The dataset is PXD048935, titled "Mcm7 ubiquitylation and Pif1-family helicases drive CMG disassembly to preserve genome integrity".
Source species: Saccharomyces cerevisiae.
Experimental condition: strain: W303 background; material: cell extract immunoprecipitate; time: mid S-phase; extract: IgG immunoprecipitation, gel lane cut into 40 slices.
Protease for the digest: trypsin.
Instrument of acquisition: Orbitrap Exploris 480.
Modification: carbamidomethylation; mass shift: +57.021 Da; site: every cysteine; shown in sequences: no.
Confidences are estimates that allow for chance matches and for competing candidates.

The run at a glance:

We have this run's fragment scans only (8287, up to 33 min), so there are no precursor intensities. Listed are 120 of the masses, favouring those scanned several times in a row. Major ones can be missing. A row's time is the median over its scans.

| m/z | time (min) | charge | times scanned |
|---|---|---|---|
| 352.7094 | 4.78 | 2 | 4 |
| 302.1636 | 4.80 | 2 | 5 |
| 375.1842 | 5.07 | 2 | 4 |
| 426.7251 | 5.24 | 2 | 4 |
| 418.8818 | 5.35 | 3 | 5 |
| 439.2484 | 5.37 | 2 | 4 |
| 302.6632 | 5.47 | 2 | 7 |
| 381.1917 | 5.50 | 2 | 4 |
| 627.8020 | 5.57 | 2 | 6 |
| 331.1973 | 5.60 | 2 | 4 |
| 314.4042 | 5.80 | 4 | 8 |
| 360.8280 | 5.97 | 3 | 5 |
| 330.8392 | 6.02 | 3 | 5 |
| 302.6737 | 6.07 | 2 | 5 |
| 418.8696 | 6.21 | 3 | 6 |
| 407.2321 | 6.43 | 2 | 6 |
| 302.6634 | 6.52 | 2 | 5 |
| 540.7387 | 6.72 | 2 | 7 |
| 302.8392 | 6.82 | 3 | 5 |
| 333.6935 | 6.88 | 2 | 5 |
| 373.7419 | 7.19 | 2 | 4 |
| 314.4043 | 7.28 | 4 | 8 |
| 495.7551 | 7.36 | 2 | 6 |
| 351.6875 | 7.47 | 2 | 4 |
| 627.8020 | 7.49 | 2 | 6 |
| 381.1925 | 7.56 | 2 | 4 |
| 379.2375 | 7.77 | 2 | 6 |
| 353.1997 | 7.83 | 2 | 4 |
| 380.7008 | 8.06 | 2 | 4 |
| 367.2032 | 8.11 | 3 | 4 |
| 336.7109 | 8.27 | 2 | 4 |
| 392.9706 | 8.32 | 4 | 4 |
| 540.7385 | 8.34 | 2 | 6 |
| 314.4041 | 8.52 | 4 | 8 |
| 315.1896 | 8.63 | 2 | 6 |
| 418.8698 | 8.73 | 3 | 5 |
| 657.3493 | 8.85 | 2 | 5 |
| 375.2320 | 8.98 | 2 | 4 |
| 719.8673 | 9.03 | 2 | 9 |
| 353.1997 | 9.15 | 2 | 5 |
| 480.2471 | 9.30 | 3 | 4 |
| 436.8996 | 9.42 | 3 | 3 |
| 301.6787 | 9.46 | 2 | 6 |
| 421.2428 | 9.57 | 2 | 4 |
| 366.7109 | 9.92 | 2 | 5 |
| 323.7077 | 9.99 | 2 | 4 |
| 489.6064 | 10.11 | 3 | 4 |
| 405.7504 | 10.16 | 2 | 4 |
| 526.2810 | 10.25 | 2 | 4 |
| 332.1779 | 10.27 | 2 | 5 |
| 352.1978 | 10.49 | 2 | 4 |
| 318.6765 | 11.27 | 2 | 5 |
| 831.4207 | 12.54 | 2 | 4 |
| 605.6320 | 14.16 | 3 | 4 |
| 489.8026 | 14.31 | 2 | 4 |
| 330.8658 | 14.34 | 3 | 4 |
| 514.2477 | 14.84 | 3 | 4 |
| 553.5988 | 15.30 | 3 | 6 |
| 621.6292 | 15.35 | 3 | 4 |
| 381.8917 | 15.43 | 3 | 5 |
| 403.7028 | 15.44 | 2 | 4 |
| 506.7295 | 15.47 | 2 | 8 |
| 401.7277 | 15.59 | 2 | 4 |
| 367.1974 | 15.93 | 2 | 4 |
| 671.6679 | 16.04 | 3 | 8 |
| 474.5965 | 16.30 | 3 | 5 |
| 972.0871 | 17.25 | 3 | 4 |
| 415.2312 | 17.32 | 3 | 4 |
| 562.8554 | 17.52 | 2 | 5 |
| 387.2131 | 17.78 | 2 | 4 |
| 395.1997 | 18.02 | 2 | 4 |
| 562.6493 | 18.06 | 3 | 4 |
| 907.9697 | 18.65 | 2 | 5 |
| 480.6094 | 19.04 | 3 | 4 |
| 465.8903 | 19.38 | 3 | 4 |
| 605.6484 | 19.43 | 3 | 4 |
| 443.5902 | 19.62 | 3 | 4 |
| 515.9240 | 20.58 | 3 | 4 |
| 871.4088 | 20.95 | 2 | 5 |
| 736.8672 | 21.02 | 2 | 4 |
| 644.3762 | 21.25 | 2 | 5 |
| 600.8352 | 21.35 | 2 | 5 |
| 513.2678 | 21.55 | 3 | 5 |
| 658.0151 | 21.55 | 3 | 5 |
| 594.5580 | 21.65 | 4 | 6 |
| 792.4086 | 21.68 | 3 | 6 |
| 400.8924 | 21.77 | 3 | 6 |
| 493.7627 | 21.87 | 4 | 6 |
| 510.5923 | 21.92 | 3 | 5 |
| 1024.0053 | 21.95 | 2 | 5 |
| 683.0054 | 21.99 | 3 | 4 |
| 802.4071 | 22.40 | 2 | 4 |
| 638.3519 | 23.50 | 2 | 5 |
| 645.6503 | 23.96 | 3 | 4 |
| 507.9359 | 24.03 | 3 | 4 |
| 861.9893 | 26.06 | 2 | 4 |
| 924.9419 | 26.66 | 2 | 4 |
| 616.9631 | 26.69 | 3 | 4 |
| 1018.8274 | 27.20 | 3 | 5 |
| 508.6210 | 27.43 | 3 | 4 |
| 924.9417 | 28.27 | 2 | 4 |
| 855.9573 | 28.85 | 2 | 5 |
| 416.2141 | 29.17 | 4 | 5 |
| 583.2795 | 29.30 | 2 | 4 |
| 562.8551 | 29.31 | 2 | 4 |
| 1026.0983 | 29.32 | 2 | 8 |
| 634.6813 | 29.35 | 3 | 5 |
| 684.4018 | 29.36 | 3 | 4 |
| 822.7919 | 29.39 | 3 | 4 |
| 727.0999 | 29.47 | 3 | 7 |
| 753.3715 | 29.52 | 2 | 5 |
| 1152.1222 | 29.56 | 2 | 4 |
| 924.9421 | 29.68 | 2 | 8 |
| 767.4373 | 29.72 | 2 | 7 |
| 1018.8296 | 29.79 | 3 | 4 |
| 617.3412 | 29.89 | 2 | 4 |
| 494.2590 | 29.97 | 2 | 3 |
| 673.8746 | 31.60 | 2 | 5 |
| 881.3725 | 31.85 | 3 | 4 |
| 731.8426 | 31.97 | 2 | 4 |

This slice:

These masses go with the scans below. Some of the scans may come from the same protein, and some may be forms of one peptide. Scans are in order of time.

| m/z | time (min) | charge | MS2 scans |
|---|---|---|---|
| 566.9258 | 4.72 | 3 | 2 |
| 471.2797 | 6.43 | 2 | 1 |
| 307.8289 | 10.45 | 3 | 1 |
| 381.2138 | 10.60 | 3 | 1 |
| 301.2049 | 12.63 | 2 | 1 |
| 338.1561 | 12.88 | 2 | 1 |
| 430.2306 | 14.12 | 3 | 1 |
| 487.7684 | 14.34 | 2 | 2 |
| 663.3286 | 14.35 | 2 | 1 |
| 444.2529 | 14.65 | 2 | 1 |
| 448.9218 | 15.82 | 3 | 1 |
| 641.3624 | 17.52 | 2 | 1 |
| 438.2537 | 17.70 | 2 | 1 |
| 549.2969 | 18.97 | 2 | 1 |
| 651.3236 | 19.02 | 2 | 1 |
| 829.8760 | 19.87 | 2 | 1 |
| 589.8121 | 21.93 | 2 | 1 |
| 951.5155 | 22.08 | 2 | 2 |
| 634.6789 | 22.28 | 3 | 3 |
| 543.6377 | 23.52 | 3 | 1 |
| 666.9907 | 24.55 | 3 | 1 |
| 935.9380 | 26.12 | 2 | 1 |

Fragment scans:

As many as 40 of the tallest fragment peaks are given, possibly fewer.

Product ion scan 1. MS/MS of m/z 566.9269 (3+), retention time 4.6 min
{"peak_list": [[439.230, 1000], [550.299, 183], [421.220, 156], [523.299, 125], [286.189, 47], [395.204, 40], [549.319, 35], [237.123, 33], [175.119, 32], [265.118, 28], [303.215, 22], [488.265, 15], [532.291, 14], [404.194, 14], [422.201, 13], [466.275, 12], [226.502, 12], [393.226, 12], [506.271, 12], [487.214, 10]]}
Peaks accounted for: nothing assigned
Candidate: unknown

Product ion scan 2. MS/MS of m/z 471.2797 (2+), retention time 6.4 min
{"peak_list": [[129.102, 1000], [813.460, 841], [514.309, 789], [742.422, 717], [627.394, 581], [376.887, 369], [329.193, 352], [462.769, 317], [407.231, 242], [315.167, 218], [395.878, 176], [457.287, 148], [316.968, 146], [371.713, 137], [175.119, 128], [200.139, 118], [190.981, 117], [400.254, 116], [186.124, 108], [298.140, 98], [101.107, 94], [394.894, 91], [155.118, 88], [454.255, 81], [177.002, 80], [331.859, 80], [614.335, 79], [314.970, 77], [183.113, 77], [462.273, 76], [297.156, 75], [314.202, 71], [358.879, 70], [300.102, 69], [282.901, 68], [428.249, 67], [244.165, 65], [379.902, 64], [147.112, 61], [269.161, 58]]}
Peaks accounted for: nothing assigned
Candidate: no reliable match

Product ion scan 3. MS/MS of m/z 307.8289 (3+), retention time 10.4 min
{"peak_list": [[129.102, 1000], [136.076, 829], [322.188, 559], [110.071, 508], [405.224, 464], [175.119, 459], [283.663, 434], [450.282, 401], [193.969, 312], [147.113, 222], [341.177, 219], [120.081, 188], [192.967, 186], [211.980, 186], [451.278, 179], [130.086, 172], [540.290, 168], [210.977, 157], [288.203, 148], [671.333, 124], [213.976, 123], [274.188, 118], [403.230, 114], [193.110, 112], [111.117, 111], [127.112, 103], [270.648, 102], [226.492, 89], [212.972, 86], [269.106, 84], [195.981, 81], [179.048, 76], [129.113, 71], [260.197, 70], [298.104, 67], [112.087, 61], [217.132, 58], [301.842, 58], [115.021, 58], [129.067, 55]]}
Peaks accounted for: y1 +R = 175.12 | y2 +V = 274.19 | y3 +E = 403.23 | y4 +H = 540.29 | y4^2+ = 270.65 | y5 +M = 671.33 | imm. H = 110.07 | imm. R-NH3 = 112.09 | imm. R = 129.11
Candidate: LHMHEVR
Estimated probability: 0.99
Other possibilities: none found
Source protein: Clustered mitochondria protein 1 (CLU1, Q03690)

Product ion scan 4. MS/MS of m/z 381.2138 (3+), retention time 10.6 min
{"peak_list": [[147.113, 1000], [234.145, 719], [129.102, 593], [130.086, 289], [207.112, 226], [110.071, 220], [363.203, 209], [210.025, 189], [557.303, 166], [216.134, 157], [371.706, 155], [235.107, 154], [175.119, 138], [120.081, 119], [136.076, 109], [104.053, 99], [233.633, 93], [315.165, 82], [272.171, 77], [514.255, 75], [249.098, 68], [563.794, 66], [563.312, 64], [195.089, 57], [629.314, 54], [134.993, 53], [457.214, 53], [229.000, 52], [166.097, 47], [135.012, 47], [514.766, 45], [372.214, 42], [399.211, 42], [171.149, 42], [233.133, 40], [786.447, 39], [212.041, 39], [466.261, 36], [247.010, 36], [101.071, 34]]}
Peaks accounted for: y1 +R = 175.12 | y5 = 557.30 | y7 +TK = 786.45 | b7^2+ = 399.21 | imm. Q = 101.07
Candidate: LNQTKPDAVR
Estimated probability: 0.50
Other possibilities: something else 0.50
Source protein: Elongator complex protein 1 (IKI3, Q06706), if the peptide is right

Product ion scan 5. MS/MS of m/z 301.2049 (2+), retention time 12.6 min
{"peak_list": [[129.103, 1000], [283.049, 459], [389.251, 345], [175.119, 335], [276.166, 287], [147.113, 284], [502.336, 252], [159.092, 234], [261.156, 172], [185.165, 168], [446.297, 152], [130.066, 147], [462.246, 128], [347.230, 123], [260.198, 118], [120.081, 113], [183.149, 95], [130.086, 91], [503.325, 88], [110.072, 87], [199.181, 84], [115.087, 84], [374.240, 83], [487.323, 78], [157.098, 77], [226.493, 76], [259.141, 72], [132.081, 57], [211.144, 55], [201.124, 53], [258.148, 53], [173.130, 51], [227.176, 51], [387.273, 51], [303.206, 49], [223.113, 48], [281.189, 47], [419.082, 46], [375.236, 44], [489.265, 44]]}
Peaks accounted for: nothing assigned
Candidate: none found

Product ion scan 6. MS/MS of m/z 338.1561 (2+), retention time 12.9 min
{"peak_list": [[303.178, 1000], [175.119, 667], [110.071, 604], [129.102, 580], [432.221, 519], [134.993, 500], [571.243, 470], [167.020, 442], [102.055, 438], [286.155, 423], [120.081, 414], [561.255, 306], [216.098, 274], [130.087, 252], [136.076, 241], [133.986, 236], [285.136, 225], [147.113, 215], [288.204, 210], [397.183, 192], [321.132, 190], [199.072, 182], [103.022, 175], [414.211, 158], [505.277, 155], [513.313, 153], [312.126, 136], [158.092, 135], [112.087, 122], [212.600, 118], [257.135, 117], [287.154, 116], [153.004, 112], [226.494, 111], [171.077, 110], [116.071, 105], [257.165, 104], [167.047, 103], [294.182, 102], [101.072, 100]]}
Peaks accounted for: nothing assigned
Candidate: not identified

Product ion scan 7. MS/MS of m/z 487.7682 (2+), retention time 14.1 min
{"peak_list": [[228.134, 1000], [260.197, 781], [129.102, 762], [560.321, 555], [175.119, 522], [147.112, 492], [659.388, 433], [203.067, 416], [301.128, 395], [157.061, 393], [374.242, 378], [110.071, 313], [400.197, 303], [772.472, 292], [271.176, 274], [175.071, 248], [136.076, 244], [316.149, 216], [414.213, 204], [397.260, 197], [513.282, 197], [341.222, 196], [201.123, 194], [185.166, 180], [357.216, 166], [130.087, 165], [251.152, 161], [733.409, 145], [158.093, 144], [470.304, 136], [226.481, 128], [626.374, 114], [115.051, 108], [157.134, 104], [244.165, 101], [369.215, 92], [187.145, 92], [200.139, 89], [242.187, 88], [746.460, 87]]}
Peaks accounted for: y1 +K = 147.11 | y2 +I = 260.20 | y3 +H = 397.26 | y4 +Y = 560.32 | y5 +V = 659.39 | y6 +L = 772.47 | b2 +SD = 203.07 | b3 +L = 316.15 | y1-H2O = 129.10 | y1-NH3 = 130.09 | y2-H2O = 242.19 | a2 = 175.07 | internal VYH = 400.20 | internal YHI = 414.21 | internal LVYH = 513.28 | imm. H = 110.07 | imm. Y = 136.08
Candidate: SDLVYHIK
Estimated probability: 0.99
Other possibilities: none found
Source protein: NEDD8-like protein RUB1 (RUB1, Q03919)

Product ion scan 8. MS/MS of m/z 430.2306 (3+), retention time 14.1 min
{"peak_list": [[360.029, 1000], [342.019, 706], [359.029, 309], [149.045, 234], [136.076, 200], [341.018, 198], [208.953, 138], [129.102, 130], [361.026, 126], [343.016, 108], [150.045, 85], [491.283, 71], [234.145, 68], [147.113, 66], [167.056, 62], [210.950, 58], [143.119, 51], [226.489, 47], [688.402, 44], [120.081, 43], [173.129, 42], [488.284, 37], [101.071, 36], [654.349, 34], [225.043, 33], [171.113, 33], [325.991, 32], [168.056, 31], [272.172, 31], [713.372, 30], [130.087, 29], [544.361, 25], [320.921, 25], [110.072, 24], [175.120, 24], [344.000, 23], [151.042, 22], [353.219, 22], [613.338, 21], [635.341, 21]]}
Peaks accounted for: y1 +K = 147.11 | y2 +S = 234.15 | y5 +SGI = 491.28 | y6 +Y = 654.35 | b5 = 635.34 | y1-H2O = 129.10 | y1-NH3 = 130.09 | imm. Y = 136.08
Candidate: YKETLYSGISK
Estimated probability: 0.90
Other possibilities: none found
Source protein: Elongator complex protein 1 (IKI3, Q06706)

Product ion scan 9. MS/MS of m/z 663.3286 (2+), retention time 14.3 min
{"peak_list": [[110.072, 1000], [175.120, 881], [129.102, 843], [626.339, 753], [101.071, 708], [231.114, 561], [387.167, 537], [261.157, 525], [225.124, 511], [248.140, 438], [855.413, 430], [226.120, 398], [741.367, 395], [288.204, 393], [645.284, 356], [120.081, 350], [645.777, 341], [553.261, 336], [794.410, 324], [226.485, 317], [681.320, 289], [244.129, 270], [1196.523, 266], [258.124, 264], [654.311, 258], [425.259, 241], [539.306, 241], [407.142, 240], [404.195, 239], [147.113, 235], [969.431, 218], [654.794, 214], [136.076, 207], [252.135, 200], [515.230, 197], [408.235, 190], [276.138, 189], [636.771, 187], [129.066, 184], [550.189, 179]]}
Peaks accounted for: y1 +K = 147.11 | y2 +N = 261.16 | y4 +YE = 553.26 | y5 +Q = 681.32 | y6 +I = 794.41 | b2 +QF = 276.14 | b3 +Q = 404.20 | y1-H2O = 129.10 | y2-NH3 = 244.13 | b2-H2O = 258.12 | b3-NH3 = 387.17 | b4-NH3 = 515.23 | a1 = 101.07 | a2 = 248.14 | precursor-H2O^2+ = 654.31 | imm. F = 120.08 | imm. Y = 136.08
Candidate: QFQQIQYENK
Estimated probability: 0.99
Other possibilities: none found
Source protein: Ribonucleases P/MRP protein subunit POP1 (POP1, P41812)

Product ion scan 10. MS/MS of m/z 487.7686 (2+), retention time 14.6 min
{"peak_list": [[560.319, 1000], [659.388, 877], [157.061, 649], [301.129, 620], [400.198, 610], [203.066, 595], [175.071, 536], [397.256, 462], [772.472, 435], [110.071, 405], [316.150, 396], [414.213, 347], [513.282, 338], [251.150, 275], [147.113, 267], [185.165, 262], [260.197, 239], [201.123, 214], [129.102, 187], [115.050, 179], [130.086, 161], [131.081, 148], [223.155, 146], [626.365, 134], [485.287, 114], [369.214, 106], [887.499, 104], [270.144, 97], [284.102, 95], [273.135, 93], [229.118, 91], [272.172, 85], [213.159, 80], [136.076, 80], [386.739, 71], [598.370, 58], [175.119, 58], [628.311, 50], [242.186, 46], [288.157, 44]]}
The same precursor as scan 7. Recurring here: that scan's b2, b3, y1, y2, y3, y4, y5 and y6.
Peaks accounted for: y1 +K = 147.11 | y2 +I = 260.20 | y3 +H = 397.26 | y4 +Y = 560.32 | y5 +V = 659.39 | y6 +L = 772.47 | y6^2+ = 386.74 | y7 +D = 887.50 | b2 +SD = 203.07 | b3 +L = 316.15 | y1-H2O = 129.10 | y1-NH3 = 130.09 | y2-H2O = 242.19 | a2 = 175.07 | a3 = 288.16 | internal LV-CO = 185.17 | internal DL-CO = 201.12 | internal LV = 213.16 | internal HI-CO = 223.16 | internal DL = 229.12 | internal HI = 251.15 | internal YH-CO = 273.14 | internal YH = 301.13 | internal VYH = 400.20 | internal YHI = 414.21 | internal LVYH = 513.28 | imm. H = 110.07 | imm. Y = 136.08
Candidate: SDLVYHIK
Estimated probability: 0.99
Other possibilities: none found
Source protein: NEDD8-like protein RUB1 (RUB1, Q03919)

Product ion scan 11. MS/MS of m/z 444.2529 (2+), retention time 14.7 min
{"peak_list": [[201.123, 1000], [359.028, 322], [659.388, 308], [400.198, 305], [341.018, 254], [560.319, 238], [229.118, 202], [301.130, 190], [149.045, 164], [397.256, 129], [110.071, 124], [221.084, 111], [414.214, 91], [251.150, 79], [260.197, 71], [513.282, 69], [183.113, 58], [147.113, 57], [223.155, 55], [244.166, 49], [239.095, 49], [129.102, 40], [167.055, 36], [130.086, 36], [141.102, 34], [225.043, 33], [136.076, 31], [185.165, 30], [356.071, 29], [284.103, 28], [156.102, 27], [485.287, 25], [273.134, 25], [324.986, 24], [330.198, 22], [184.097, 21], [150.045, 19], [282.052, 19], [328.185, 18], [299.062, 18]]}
Relative to scan 7, the neutral mass is about 87.03 Da lighter. Recurring here: scan 7's y1, y2, y3, y4 and y5. Moved by the same mass: scan 7's b3 to 229.12 (b2 here).
Peaks accounted for: y1 +K = 147.11 | y2 +I = 260.20 | y3 +H = 397.26 | y4 +Y = 560.32 | y5 +V = 659.39 | y5^2+ = 330.20 | b2 +DL = 229.12 | b3 +V = 328.19 | y1-H2O = 129.10 | y1-NH3 = 130.09 | a2 = 201.12 | internal HI-CO = 223.16 | internal HI = 251.15 | internal YH-CO = 273.13 | internal YH = 301.13 | internal VYH = 400.20 | internal YHI = 414.21 | internal LVYH = 513.28 | imm. H = 110.07 | imm. Y = 136.08
Candidate: DLVYHIK
Estimated probability: 0.98
Other possibilities: none found
Source protein: NEDD8-like protein RUB1 (RUB1, Q03919)

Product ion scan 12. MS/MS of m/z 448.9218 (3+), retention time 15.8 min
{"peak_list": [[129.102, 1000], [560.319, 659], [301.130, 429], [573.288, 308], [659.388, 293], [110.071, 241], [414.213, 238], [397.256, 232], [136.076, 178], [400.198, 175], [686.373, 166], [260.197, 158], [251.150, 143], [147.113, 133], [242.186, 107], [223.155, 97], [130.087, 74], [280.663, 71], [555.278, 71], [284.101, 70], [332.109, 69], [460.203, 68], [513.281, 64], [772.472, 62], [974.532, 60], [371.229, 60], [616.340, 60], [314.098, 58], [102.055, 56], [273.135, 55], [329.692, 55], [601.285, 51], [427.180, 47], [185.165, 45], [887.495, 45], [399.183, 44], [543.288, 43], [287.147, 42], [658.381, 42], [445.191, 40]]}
Against scan 10, the neutral mass is about 370.22 Da heavier. Shared peaks include that scan's y1, y2, y3, y4, y5, y6 and y7. Shifted by that mass: that scan's b2 to 573.29 (b5 here), b3 to 686.37 (b6 here).
Peaks accounted for: y1 +K = 147.11 | y2 +I = 260.20 | y3 +H = 397.26 | y4 +Y = 560.32 | y4^2+ = 280.66 | y5 +V = 659.39 | y6 +L = 772.47 | y7 +D = 887.50 | y8 +S = 974.53 | y10^2+ +KE = 616.34 | b2 +LK = 242.19 | b3 +E = 371.23 | b5 +SD = 573.29 | b5^2+ = 287.15 | b6 +L = 686.37 | b9^2+ +VYH = 543.29 | y1-H2O = 129.10 | y1-NH3 = 130.09 | b5-H2O = 555.28 | a6 = 658.38 | internal HI-CO = 223.16 | internal HI = 251.15 | internal YH-CO = 273.14 | internal YH = 301.13 | internal ESD-H2O = 314.10 | internal ESD = 332.11 | internal VYH = 400.20 | internal YHI = 414.21 | internal ESDL = 445.19 | internal KESD = 460.20 | internal LVYH = 513.28 | imm. E = 102.06 | imm. H = 110.07 | imm. Y = 136.08
Candidate: LKESDLVYHIK
Estimated probability: 0.99
Other possibilities: none found
Source protein: NEDD8-like protein RUB1 (RUB1, Q03919)

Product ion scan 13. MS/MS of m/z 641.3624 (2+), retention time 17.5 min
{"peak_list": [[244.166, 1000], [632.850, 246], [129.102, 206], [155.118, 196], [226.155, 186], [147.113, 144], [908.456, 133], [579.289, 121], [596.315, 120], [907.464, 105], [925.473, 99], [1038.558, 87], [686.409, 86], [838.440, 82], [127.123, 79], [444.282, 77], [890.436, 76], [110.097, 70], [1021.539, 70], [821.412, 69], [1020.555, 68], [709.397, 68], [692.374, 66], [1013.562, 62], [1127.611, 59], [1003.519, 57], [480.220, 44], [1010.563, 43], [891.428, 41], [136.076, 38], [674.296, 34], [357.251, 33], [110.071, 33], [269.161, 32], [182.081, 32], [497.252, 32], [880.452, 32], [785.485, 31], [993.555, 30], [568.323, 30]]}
Peaks accounted for: nothing assigned
Candidate: no reliable match

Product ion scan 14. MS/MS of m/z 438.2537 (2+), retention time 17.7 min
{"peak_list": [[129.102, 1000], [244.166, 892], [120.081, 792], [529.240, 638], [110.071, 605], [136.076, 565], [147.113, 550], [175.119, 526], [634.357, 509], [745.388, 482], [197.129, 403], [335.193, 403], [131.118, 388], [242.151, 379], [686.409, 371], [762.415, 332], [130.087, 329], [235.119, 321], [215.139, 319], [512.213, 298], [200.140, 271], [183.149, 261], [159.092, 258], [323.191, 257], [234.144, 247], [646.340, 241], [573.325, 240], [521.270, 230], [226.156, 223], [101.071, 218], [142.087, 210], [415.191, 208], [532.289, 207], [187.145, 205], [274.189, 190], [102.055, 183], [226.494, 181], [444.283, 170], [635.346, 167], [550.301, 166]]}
Peaks accounted for: y1 +K = 147.11 | y2 +S = 234.14 | y3 +T = 335.19 | y4 +W = 521.27 | y5 +L = 634.36 | y6 +Q = 762.42 | b2 +IQ = 242.15 | y1-H2O = 129.10 | y1-NH3 = 130.09 | y6-NH3 = 745.39 | imm. Q = 101.07 | imm. W = 159.09
Candidate: IQLWTSK
Estimated probability: 0.99
Other possibilities: none found
Source protein: Elongator complex protein 1 (IKI3, Q06706)

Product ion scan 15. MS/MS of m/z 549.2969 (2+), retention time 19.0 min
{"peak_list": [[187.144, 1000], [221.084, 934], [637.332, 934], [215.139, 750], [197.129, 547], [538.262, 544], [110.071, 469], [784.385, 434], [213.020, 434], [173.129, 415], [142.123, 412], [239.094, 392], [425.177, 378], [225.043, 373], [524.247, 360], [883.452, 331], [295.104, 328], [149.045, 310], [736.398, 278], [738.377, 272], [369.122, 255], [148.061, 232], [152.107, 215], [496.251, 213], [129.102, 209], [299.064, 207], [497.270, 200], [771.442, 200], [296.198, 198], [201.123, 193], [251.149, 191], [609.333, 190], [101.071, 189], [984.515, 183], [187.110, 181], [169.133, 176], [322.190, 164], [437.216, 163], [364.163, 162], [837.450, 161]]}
Peaks accounted for: y1 +E = 148.06 | y4 +HLV = 497.27 | y7 +TDA = 784.39 | y8 +V = 883.45 | b2 +LT = 215.14 | b7 = 738.38 | b2-H2O = 197.13 | b3-H2O = 296.20 | a2 = 187.14 | internal AHL = 322.19 | internal TDAH = 425.18 | internal DAHL = 437.22 | imm. H = 110.07
Candidate: LTVTDAHLVE
Estimated probability: 0.99
Other possibilities: none found
Source protein: NEDD8-like protein RUB1 (RUB1, Q03919)

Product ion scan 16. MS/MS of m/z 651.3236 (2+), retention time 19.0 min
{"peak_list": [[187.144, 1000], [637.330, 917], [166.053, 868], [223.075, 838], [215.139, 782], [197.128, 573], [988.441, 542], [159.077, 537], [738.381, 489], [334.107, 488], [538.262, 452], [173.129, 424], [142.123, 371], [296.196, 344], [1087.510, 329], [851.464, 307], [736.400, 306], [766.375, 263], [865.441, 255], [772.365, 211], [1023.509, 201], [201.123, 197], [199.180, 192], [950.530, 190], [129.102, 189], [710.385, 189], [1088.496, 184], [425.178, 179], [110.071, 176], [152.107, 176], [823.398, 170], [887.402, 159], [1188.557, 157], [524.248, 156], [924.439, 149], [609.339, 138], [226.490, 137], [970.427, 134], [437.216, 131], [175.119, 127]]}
Compared with scan 15, the neutral mass is about 204.05 Da heavier. Recurring here: scan 15's b2 and b7. Moved by the same mass: that scan's y7 to 988.44 (y9 here), y8 to 1087.51 (y10 here).
Peaks accounted for: y1 +M(ox) = 166.05 | y2 +G = 223.08 | y7 = 772.37 | y8 +D = 887.40 | y9 +T = 988.44 | y10 +V = 1087.51 | y11 +T = 1188.56 | b2 +LT = 215.14 | b7 = 738.38 | b8 +L = 851.46 | b9 +V = 950.53 | y2-CH4SO = 159.08 | y3-H2O = 334.11 | y6-CH4SO = 637.33 | y8-CH4SO = 823.40 | y9-CH4SO = 924.44 | y9-H2O = 970.43 | y10-CH4SO = 1023.51 | b2-H2O = 197.13 | b3-H2O = 296.20 | a2 = 187.14 | a7 = 710.39 | internal TV-CO = 173.13 | internal TV = 201.12 | internal TDAH = 425.18 | internal DAHL = 437.22 | imm. H = 110.07
Candidate: LTVTDAHLVEGM(ox)
Estimated probability: 0.99
Other possibilities: none found
Source protein: NEDD8-like protein RUB1 (RUB1, Q03919)

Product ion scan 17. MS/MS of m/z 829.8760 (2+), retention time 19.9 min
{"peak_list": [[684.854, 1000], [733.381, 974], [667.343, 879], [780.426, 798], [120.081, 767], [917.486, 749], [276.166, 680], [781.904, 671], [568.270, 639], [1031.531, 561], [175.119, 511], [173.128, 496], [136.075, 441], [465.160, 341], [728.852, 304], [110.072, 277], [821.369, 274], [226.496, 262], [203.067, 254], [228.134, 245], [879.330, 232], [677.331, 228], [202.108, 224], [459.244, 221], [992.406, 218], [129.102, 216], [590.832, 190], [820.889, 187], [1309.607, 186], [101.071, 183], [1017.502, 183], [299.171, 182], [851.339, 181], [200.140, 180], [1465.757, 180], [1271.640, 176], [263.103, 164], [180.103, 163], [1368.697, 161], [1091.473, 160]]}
Peaks accounted for: y1 +R = 175.12 | y2 +T = 276.17 | y4 +YE = 568.27 | y5 +V = 667.34 | y6 +L = 780.43 | y7 +H = 917.49 | y7^2+ = 459.24 | y8 +N = 1031.53 | y10 +DY = 1309.61 | y11^2+ +F = 728.85 | b2 +SD = 203.07 | b4 +FD = 465.16 | b7 +YNH = 879.33 | b8 +L = 992.41 | b9 +V = 1091.47 | precursor-NH3^2+ = 821.37 | internal DF = 263.10 | imm. H = 110.07 | imm. F = 120.08 | imm. Y = 136.08
Candidate: SDFDYNHLVYETR
Estimated probability: 0.99
Other possibilities: none found
Source protein: Elongator complex protein 1 (IKI3, Q06706)

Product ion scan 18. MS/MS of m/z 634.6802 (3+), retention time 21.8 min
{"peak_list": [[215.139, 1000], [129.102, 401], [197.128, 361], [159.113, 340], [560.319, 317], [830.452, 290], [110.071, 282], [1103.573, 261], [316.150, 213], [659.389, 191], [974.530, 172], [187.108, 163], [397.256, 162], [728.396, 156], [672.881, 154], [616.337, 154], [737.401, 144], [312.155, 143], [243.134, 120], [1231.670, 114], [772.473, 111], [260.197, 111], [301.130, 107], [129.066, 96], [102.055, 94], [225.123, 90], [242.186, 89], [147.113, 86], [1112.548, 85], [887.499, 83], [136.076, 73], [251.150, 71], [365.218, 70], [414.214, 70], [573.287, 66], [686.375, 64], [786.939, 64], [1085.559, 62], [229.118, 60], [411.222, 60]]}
Compared with scan 12, this peptide measures about 557.28 Da heavier. The peaks in common include scan 12's y2, y3, y4, y5, y6, y7, y8 and y10^2+.
Peaks accounted for: y1 +K = 147.11 | y2 +I = 260.20 | y3 +H = 397.26 | y4 +Y = 560.32 | y5 +V = 659.39 | y6 +L = 772.47 | y7 +D = 887.50 | y8 +S = 974.53 | y9 +E = 1103.57 | y10 +K = 1231.67 | y10^2+ = 616.34 | y11^2+ +L = 672.88 | y12^2+ +E = 737.40 | y13^2+ +V = 786.94 | y14^2+ +S = 830.45 | b2 +EI = 243.13 | y1-H2O = 129.10 | y2-H2O = 242.19 | y9-H2O = 1085.56 | y12-H2O^2+ = 728.40 | b2-H2O = 225.12 | b3-H2O = 312.16 | b4-H2O = 411.22 | b10-H2O = 1112.55 | a1 = 102.06 | a2 = 215.14 | internal SV-CO = 159.11 | internal SV = 187.11 | internal VE = 229.12 | internal HI = 251.15 | internal YH = 301.13 | internal SVE = 316.15 | internal YHI = 414.21 | imm. H = 110.07 | imm. Y = 136.08
Candidate: EISVELKESDLVYHIK
Estimated probability: 0.99
Other possibilities: none found
Source protein: NEDD8-like protein RUB1 (RUB1, Q03919)

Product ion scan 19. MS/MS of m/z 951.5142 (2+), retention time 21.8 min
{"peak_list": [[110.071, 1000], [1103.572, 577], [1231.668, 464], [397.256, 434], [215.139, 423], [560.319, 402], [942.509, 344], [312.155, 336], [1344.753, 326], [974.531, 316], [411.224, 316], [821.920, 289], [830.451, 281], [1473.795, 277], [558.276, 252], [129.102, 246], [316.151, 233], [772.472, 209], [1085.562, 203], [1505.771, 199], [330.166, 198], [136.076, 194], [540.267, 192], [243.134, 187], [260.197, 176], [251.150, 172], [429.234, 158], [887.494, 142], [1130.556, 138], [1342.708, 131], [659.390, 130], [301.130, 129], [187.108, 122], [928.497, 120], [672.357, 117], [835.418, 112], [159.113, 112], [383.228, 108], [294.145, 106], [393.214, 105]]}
Same neutral mass as scan 18, at another charge and at about the same time. The peaks in common include that scan's y4, y5, y6, y7, y8, y9, y10 and y14^2+.
Peaks accounted for: y2 +IK = 260.20 | y3 +H = 397.26 | y4 +Y = 560.32 | y5 +V = 659.39 | y6 +L = 772.47 | y7 +D = 887.49 | y8 +S = 974.53 | y9 +E = 1103.57 | y10 +K = 1231.67 | y11 +L = 1344.75 | y12 +E = 1473.80 | y14^2+ +SV = 830.45 | b2 +EI = 243.13 | b3 +S = 330.17 | b4 +V = 429.23 | b5 +E = 558.28 | b8 +LKE = 928.50 | b10 +SD = 1130.56 | b12 +LV = 1342.71 | b13 +Y = 1505.77 | b14^2+ +H = 821.92 | y1-H2O = 129.10 | y9-H2O = 1085.56 | b3-H2O = 312.16 | b4-H2O = 411.22 | b5-H2O = 540.27 | a2 = 215.14 | precursor-H2O^2+ = 942.51 | internal SV-CO = 159.11 | internal SV = 187.11 | internal HI = 251.15 | internal YH = 301.13 | internal SVE = 316.15 | imm. H = 110.07 | imm. Y = 136.08
Candidate: EISVELKESDLVYHIK
Estimated probability: 0.99
Other possibilities: none found
Source protein: NEDD8-like protein RUB1 (RUB1, Q03919)

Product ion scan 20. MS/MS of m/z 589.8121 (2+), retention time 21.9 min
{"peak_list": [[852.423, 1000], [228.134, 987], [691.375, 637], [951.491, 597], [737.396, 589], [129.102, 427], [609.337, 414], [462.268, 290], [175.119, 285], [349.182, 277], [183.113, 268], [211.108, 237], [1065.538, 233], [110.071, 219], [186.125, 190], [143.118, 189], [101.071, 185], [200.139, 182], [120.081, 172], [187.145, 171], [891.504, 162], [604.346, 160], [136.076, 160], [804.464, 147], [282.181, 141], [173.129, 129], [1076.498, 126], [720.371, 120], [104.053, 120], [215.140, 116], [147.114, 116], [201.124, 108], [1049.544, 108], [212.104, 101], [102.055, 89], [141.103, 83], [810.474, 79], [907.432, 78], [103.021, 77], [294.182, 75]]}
Peaks accounted for: y1 +R = 175.12 | y3 +SS = 349.18 | y4 +I = 462.27 | y5 +F = 609.34 | y6 +Q = 737.40 | y7 +D = 852.42 | y8 +V = 951.49 | y9 +N = 1065.54 | b2 +LN = 228.13 | y6-NH3 = 720.37 | b2-NH3 = 211.11 | a2 = 200.14 | internal IS-CO = 173.13 | internal IS-H2O = 183.11 | internal IS = 201.12 | imm. Q = 101.07 | imm. F = 120.08
Candidate: LNVDQFISSR
Estimated probability: 0.99
Other possibilities: none found
Source protein: Ribonucleases P/MRP protein subunit POP1 (POP1, P41812)

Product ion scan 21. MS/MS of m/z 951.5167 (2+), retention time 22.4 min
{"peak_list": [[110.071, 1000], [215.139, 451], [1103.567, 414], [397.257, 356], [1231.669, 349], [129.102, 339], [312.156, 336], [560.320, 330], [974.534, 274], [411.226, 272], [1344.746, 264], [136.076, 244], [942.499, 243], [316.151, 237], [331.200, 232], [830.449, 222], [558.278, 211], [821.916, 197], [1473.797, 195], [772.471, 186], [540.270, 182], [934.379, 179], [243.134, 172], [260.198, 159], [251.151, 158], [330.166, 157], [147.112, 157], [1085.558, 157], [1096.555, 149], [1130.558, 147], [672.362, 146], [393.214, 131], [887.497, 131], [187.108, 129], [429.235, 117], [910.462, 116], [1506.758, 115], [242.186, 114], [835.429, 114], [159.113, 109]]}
Same neutral mass as scan 18, in a different charge state. Recurring here: scan 18's y3, y4, y6, y7, y8, y9, y10 and y14^2+.
Peaks accounted for: y1 +K = 147.11 | y2 +I = 260.20 | y3 +H = 397.26 | y4 +Y = 560.32 | y6 +LV = 772.47 | y7 +D = 887.50 | y8 +S = 974.53 | y9 +E = 1103.57 | y10 +K = 1231.67 | y11 +L = 1344.75 | y12 +E = 1473.80 | y14^2+ +SV = 830.45 | b2 +EI = 243.13 | b3 +S = 330.17 | b4 +V = 429.24 | b5 +E = 558.28 | b10 = 1130.56 | b14^2+ = 821.92 | y1-H2O = 129.10 | y2-H2O = 242.19 | y9-H2O = 1085.56 | b3-H2O = 312.16 | b4-H2O = 411.23 | b5-H2O = 540.27 | a2 = 215.14 | precursor-H2O^2+ = 942.50 | internal SV-CO = 159.11 | internal SV = 187.11 | internal HI = 251.15 | internal SVE = 316.15 | imm. H = 110.07 | imm. Y = 136.08
Candidate: EISVELKESDLVYHIK
Estimated probability: 0.99
Other possibilities: none found
Source protein: NEDD8-like protein RUB1 (RUB1, Q03919)

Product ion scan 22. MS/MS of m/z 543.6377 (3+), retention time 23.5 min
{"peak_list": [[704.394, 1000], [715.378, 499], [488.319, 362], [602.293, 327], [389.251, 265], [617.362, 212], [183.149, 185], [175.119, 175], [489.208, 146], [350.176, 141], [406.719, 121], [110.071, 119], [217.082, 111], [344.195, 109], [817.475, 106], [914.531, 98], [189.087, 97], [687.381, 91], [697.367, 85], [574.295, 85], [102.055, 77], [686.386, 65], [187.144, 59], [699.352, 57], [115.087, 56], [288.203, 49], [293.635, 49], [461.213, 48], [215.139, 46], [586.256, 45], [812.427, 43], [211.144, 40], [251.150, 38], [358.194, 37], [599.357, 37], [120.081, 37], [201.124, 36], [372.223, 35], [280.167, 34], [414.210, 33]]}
Peaks accounted for: nothing assigned
Candidate: no reliable match

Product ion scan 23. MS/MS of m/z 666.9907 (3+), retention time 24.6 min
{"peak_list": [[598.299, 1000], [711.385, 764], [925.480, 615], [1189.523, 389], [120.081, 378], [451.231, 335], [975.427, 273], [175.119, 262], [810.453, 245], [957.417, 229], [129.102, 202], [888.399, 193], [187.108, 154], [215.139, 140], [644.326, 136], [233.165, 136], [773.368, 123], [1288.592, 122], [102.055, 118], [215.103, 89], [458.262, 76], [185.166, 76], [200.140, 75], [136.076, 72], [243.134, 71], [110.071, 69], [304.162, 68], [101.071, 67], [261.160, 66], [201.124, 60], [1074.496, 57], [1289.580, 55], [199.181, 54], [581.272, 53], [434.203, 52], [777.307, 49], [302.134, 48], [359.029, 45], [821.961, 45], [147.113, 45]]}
Peaks accounted for: y1 +R = 175.12 | y2 +E = 304.16 | y3 +F = 451.23 | y4 +F = 598.30 | y5 +I = 711.39 | y6 +V = 810.45 | y7 +D = 925.48 | b4 = 458.26 | b6 +GE = 644.33 | b7 +E = 773.37 | b8 +D = 888.40 | b9 +S = 975.43 | b10 +V = 1074.50 | b11 +D = 1189.52 | b12 +V = 1288.59 | y3-NH3 = 434.20 | y4-NH3 = 581.27 | b9-H2O = 957.42 | internal SV = 187.11 | internal VD = 215.10 | internal IF-CO = 233.17 | internal IF = 261.16 | internal DSV = 302.13 | imm. E = 102.06 | imm. F = 120.08
Candidate: KTDLGEEDSVDVIFFER
Estimated probability: 0.99
Other possibilities: none found
Source protein: Elongator complex protein 1 (IKI3, Q06706)

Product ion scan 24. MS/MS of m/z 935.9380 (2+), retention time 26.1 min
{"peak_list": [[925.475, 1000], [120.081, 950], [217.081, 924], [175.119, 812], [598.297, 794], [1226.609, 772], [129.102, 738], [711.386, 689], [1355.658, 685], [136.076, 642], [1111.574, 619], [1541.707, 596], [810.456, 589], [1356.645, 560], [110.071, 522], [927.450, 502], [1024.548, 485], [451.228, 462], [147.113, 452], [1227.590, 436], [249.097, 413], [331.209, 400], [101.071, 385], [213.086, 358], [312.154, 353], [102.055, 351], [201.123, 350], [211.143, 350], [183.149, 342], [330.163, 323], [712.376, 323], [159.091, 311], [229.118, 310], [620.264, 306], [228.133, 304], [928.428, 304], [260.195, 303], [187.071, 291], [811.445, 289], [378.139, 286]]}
Against scan 23, the neutral mass is about 128.09 Da lighter. Recurring here: scan 23's y1, y3, y4, y5, y6 and y7.
Peaks accounted for: y1 +R = 175.12 | y3 +FE = 451.23 | y4 +F = 598.30 | y5 +I = 711.39 | y6 +V = 810.46 | y7 +D = 925.48 | y8 +V = 1024.55 | y9 +S = 1111.57 | y10 +D = 1226.61 | y11 +E = 1355.66 | y13 +GE = 1541.71 | b2 +TD = 217.08 | b3 +L = 330.16 | b3-H2O = 312.15 | internal GE = 187.07 | internal DL-CO = 201.12 | internal DL = 229.12 | imm. E = 102.06 | imm. F = 120.08
Candidate: TDLGEEDSVDVIFFER
Estimated probability: 0.99
Other possibilities: none found
Source protein: Elongator complex protein 1 (IKI3, Q06706)

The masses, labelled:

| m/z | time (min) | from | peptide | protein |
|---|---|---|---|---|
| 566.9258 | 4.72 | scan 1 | unlabelled | - |
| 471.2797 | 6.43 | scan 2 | unlabelled | - |
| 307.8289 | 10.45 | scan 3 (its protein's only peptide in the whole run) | LHMHEVR | CLU1 (rests on one peptide) |
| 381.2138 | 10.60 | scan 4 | LNQTKPDAVR (only a guess) | IKI3, if the peptide is right |
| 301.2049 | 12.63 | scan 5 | unlabelled | - |
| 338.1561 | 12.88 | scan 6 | unlabelled | - |
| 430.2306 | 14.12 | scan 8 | YKETLYSGISK | IKI3 |
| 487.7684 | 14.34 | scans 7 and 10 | SDLVYHIK | RUB1 |
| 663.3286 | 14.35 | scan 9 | QFQQIQYENK | POP1 |
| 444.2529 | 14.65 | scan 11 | DLVYHIK | RUB1 |
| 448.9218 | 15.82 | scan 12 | LKESDLVYHIK | RUB1 |
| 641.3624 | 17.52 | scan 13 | unlabelled | - |
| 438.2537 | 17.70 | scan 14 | IQLWTSK | IKI3 |
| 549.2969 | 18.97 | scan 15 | LTVTDAHLVE | RUB1 |
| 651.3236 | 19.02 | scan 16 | LTVTDAHLVEGM(ox) | RUB1 |
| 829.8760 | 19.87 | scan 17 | SDFDYNHLVYETR | IKI3 |
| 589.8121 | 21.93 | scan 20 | LNVDQFISSR | POP1 |
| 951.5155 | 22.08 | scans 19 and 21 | EISVELKESDLVYHIK | RUB1 |
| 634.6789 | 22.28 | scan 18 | EISVELKESDLVYHIK | RUB1 |
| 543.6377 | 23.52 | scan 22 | unlabelled | - |
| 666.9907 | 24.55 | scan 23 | KTDLGEEDSVDVIFFER | IKI3 |
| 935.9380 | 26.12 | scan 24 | TDLGEEDSVDVIFFER | IKI3 |

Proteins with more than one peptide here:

- Scans 7, 10, 11, 12, 15, 16, 18, 19 and 21: 6 peptides of NEDD8-like protein RUB1 (RUB1, Q03919). These scans cover residues 12-27 and 54-65 of its 77 residues.
- Scans 8, 14, 17, 23 and 24: 5 peptides of Elongator complex protein 1 (IKI3, Q06706). These scans cover residues 323-339, 377-383, 581-593 and 817-827 of its 1349 residues. Scan 4 may belong here too.
- Scans 9 and 20: 2 peptides of Ribonucleases P/MRP protein subunit POP1 (POP1, P41812). These scans cover residues 57-66 and 585-594 of its 875 residues.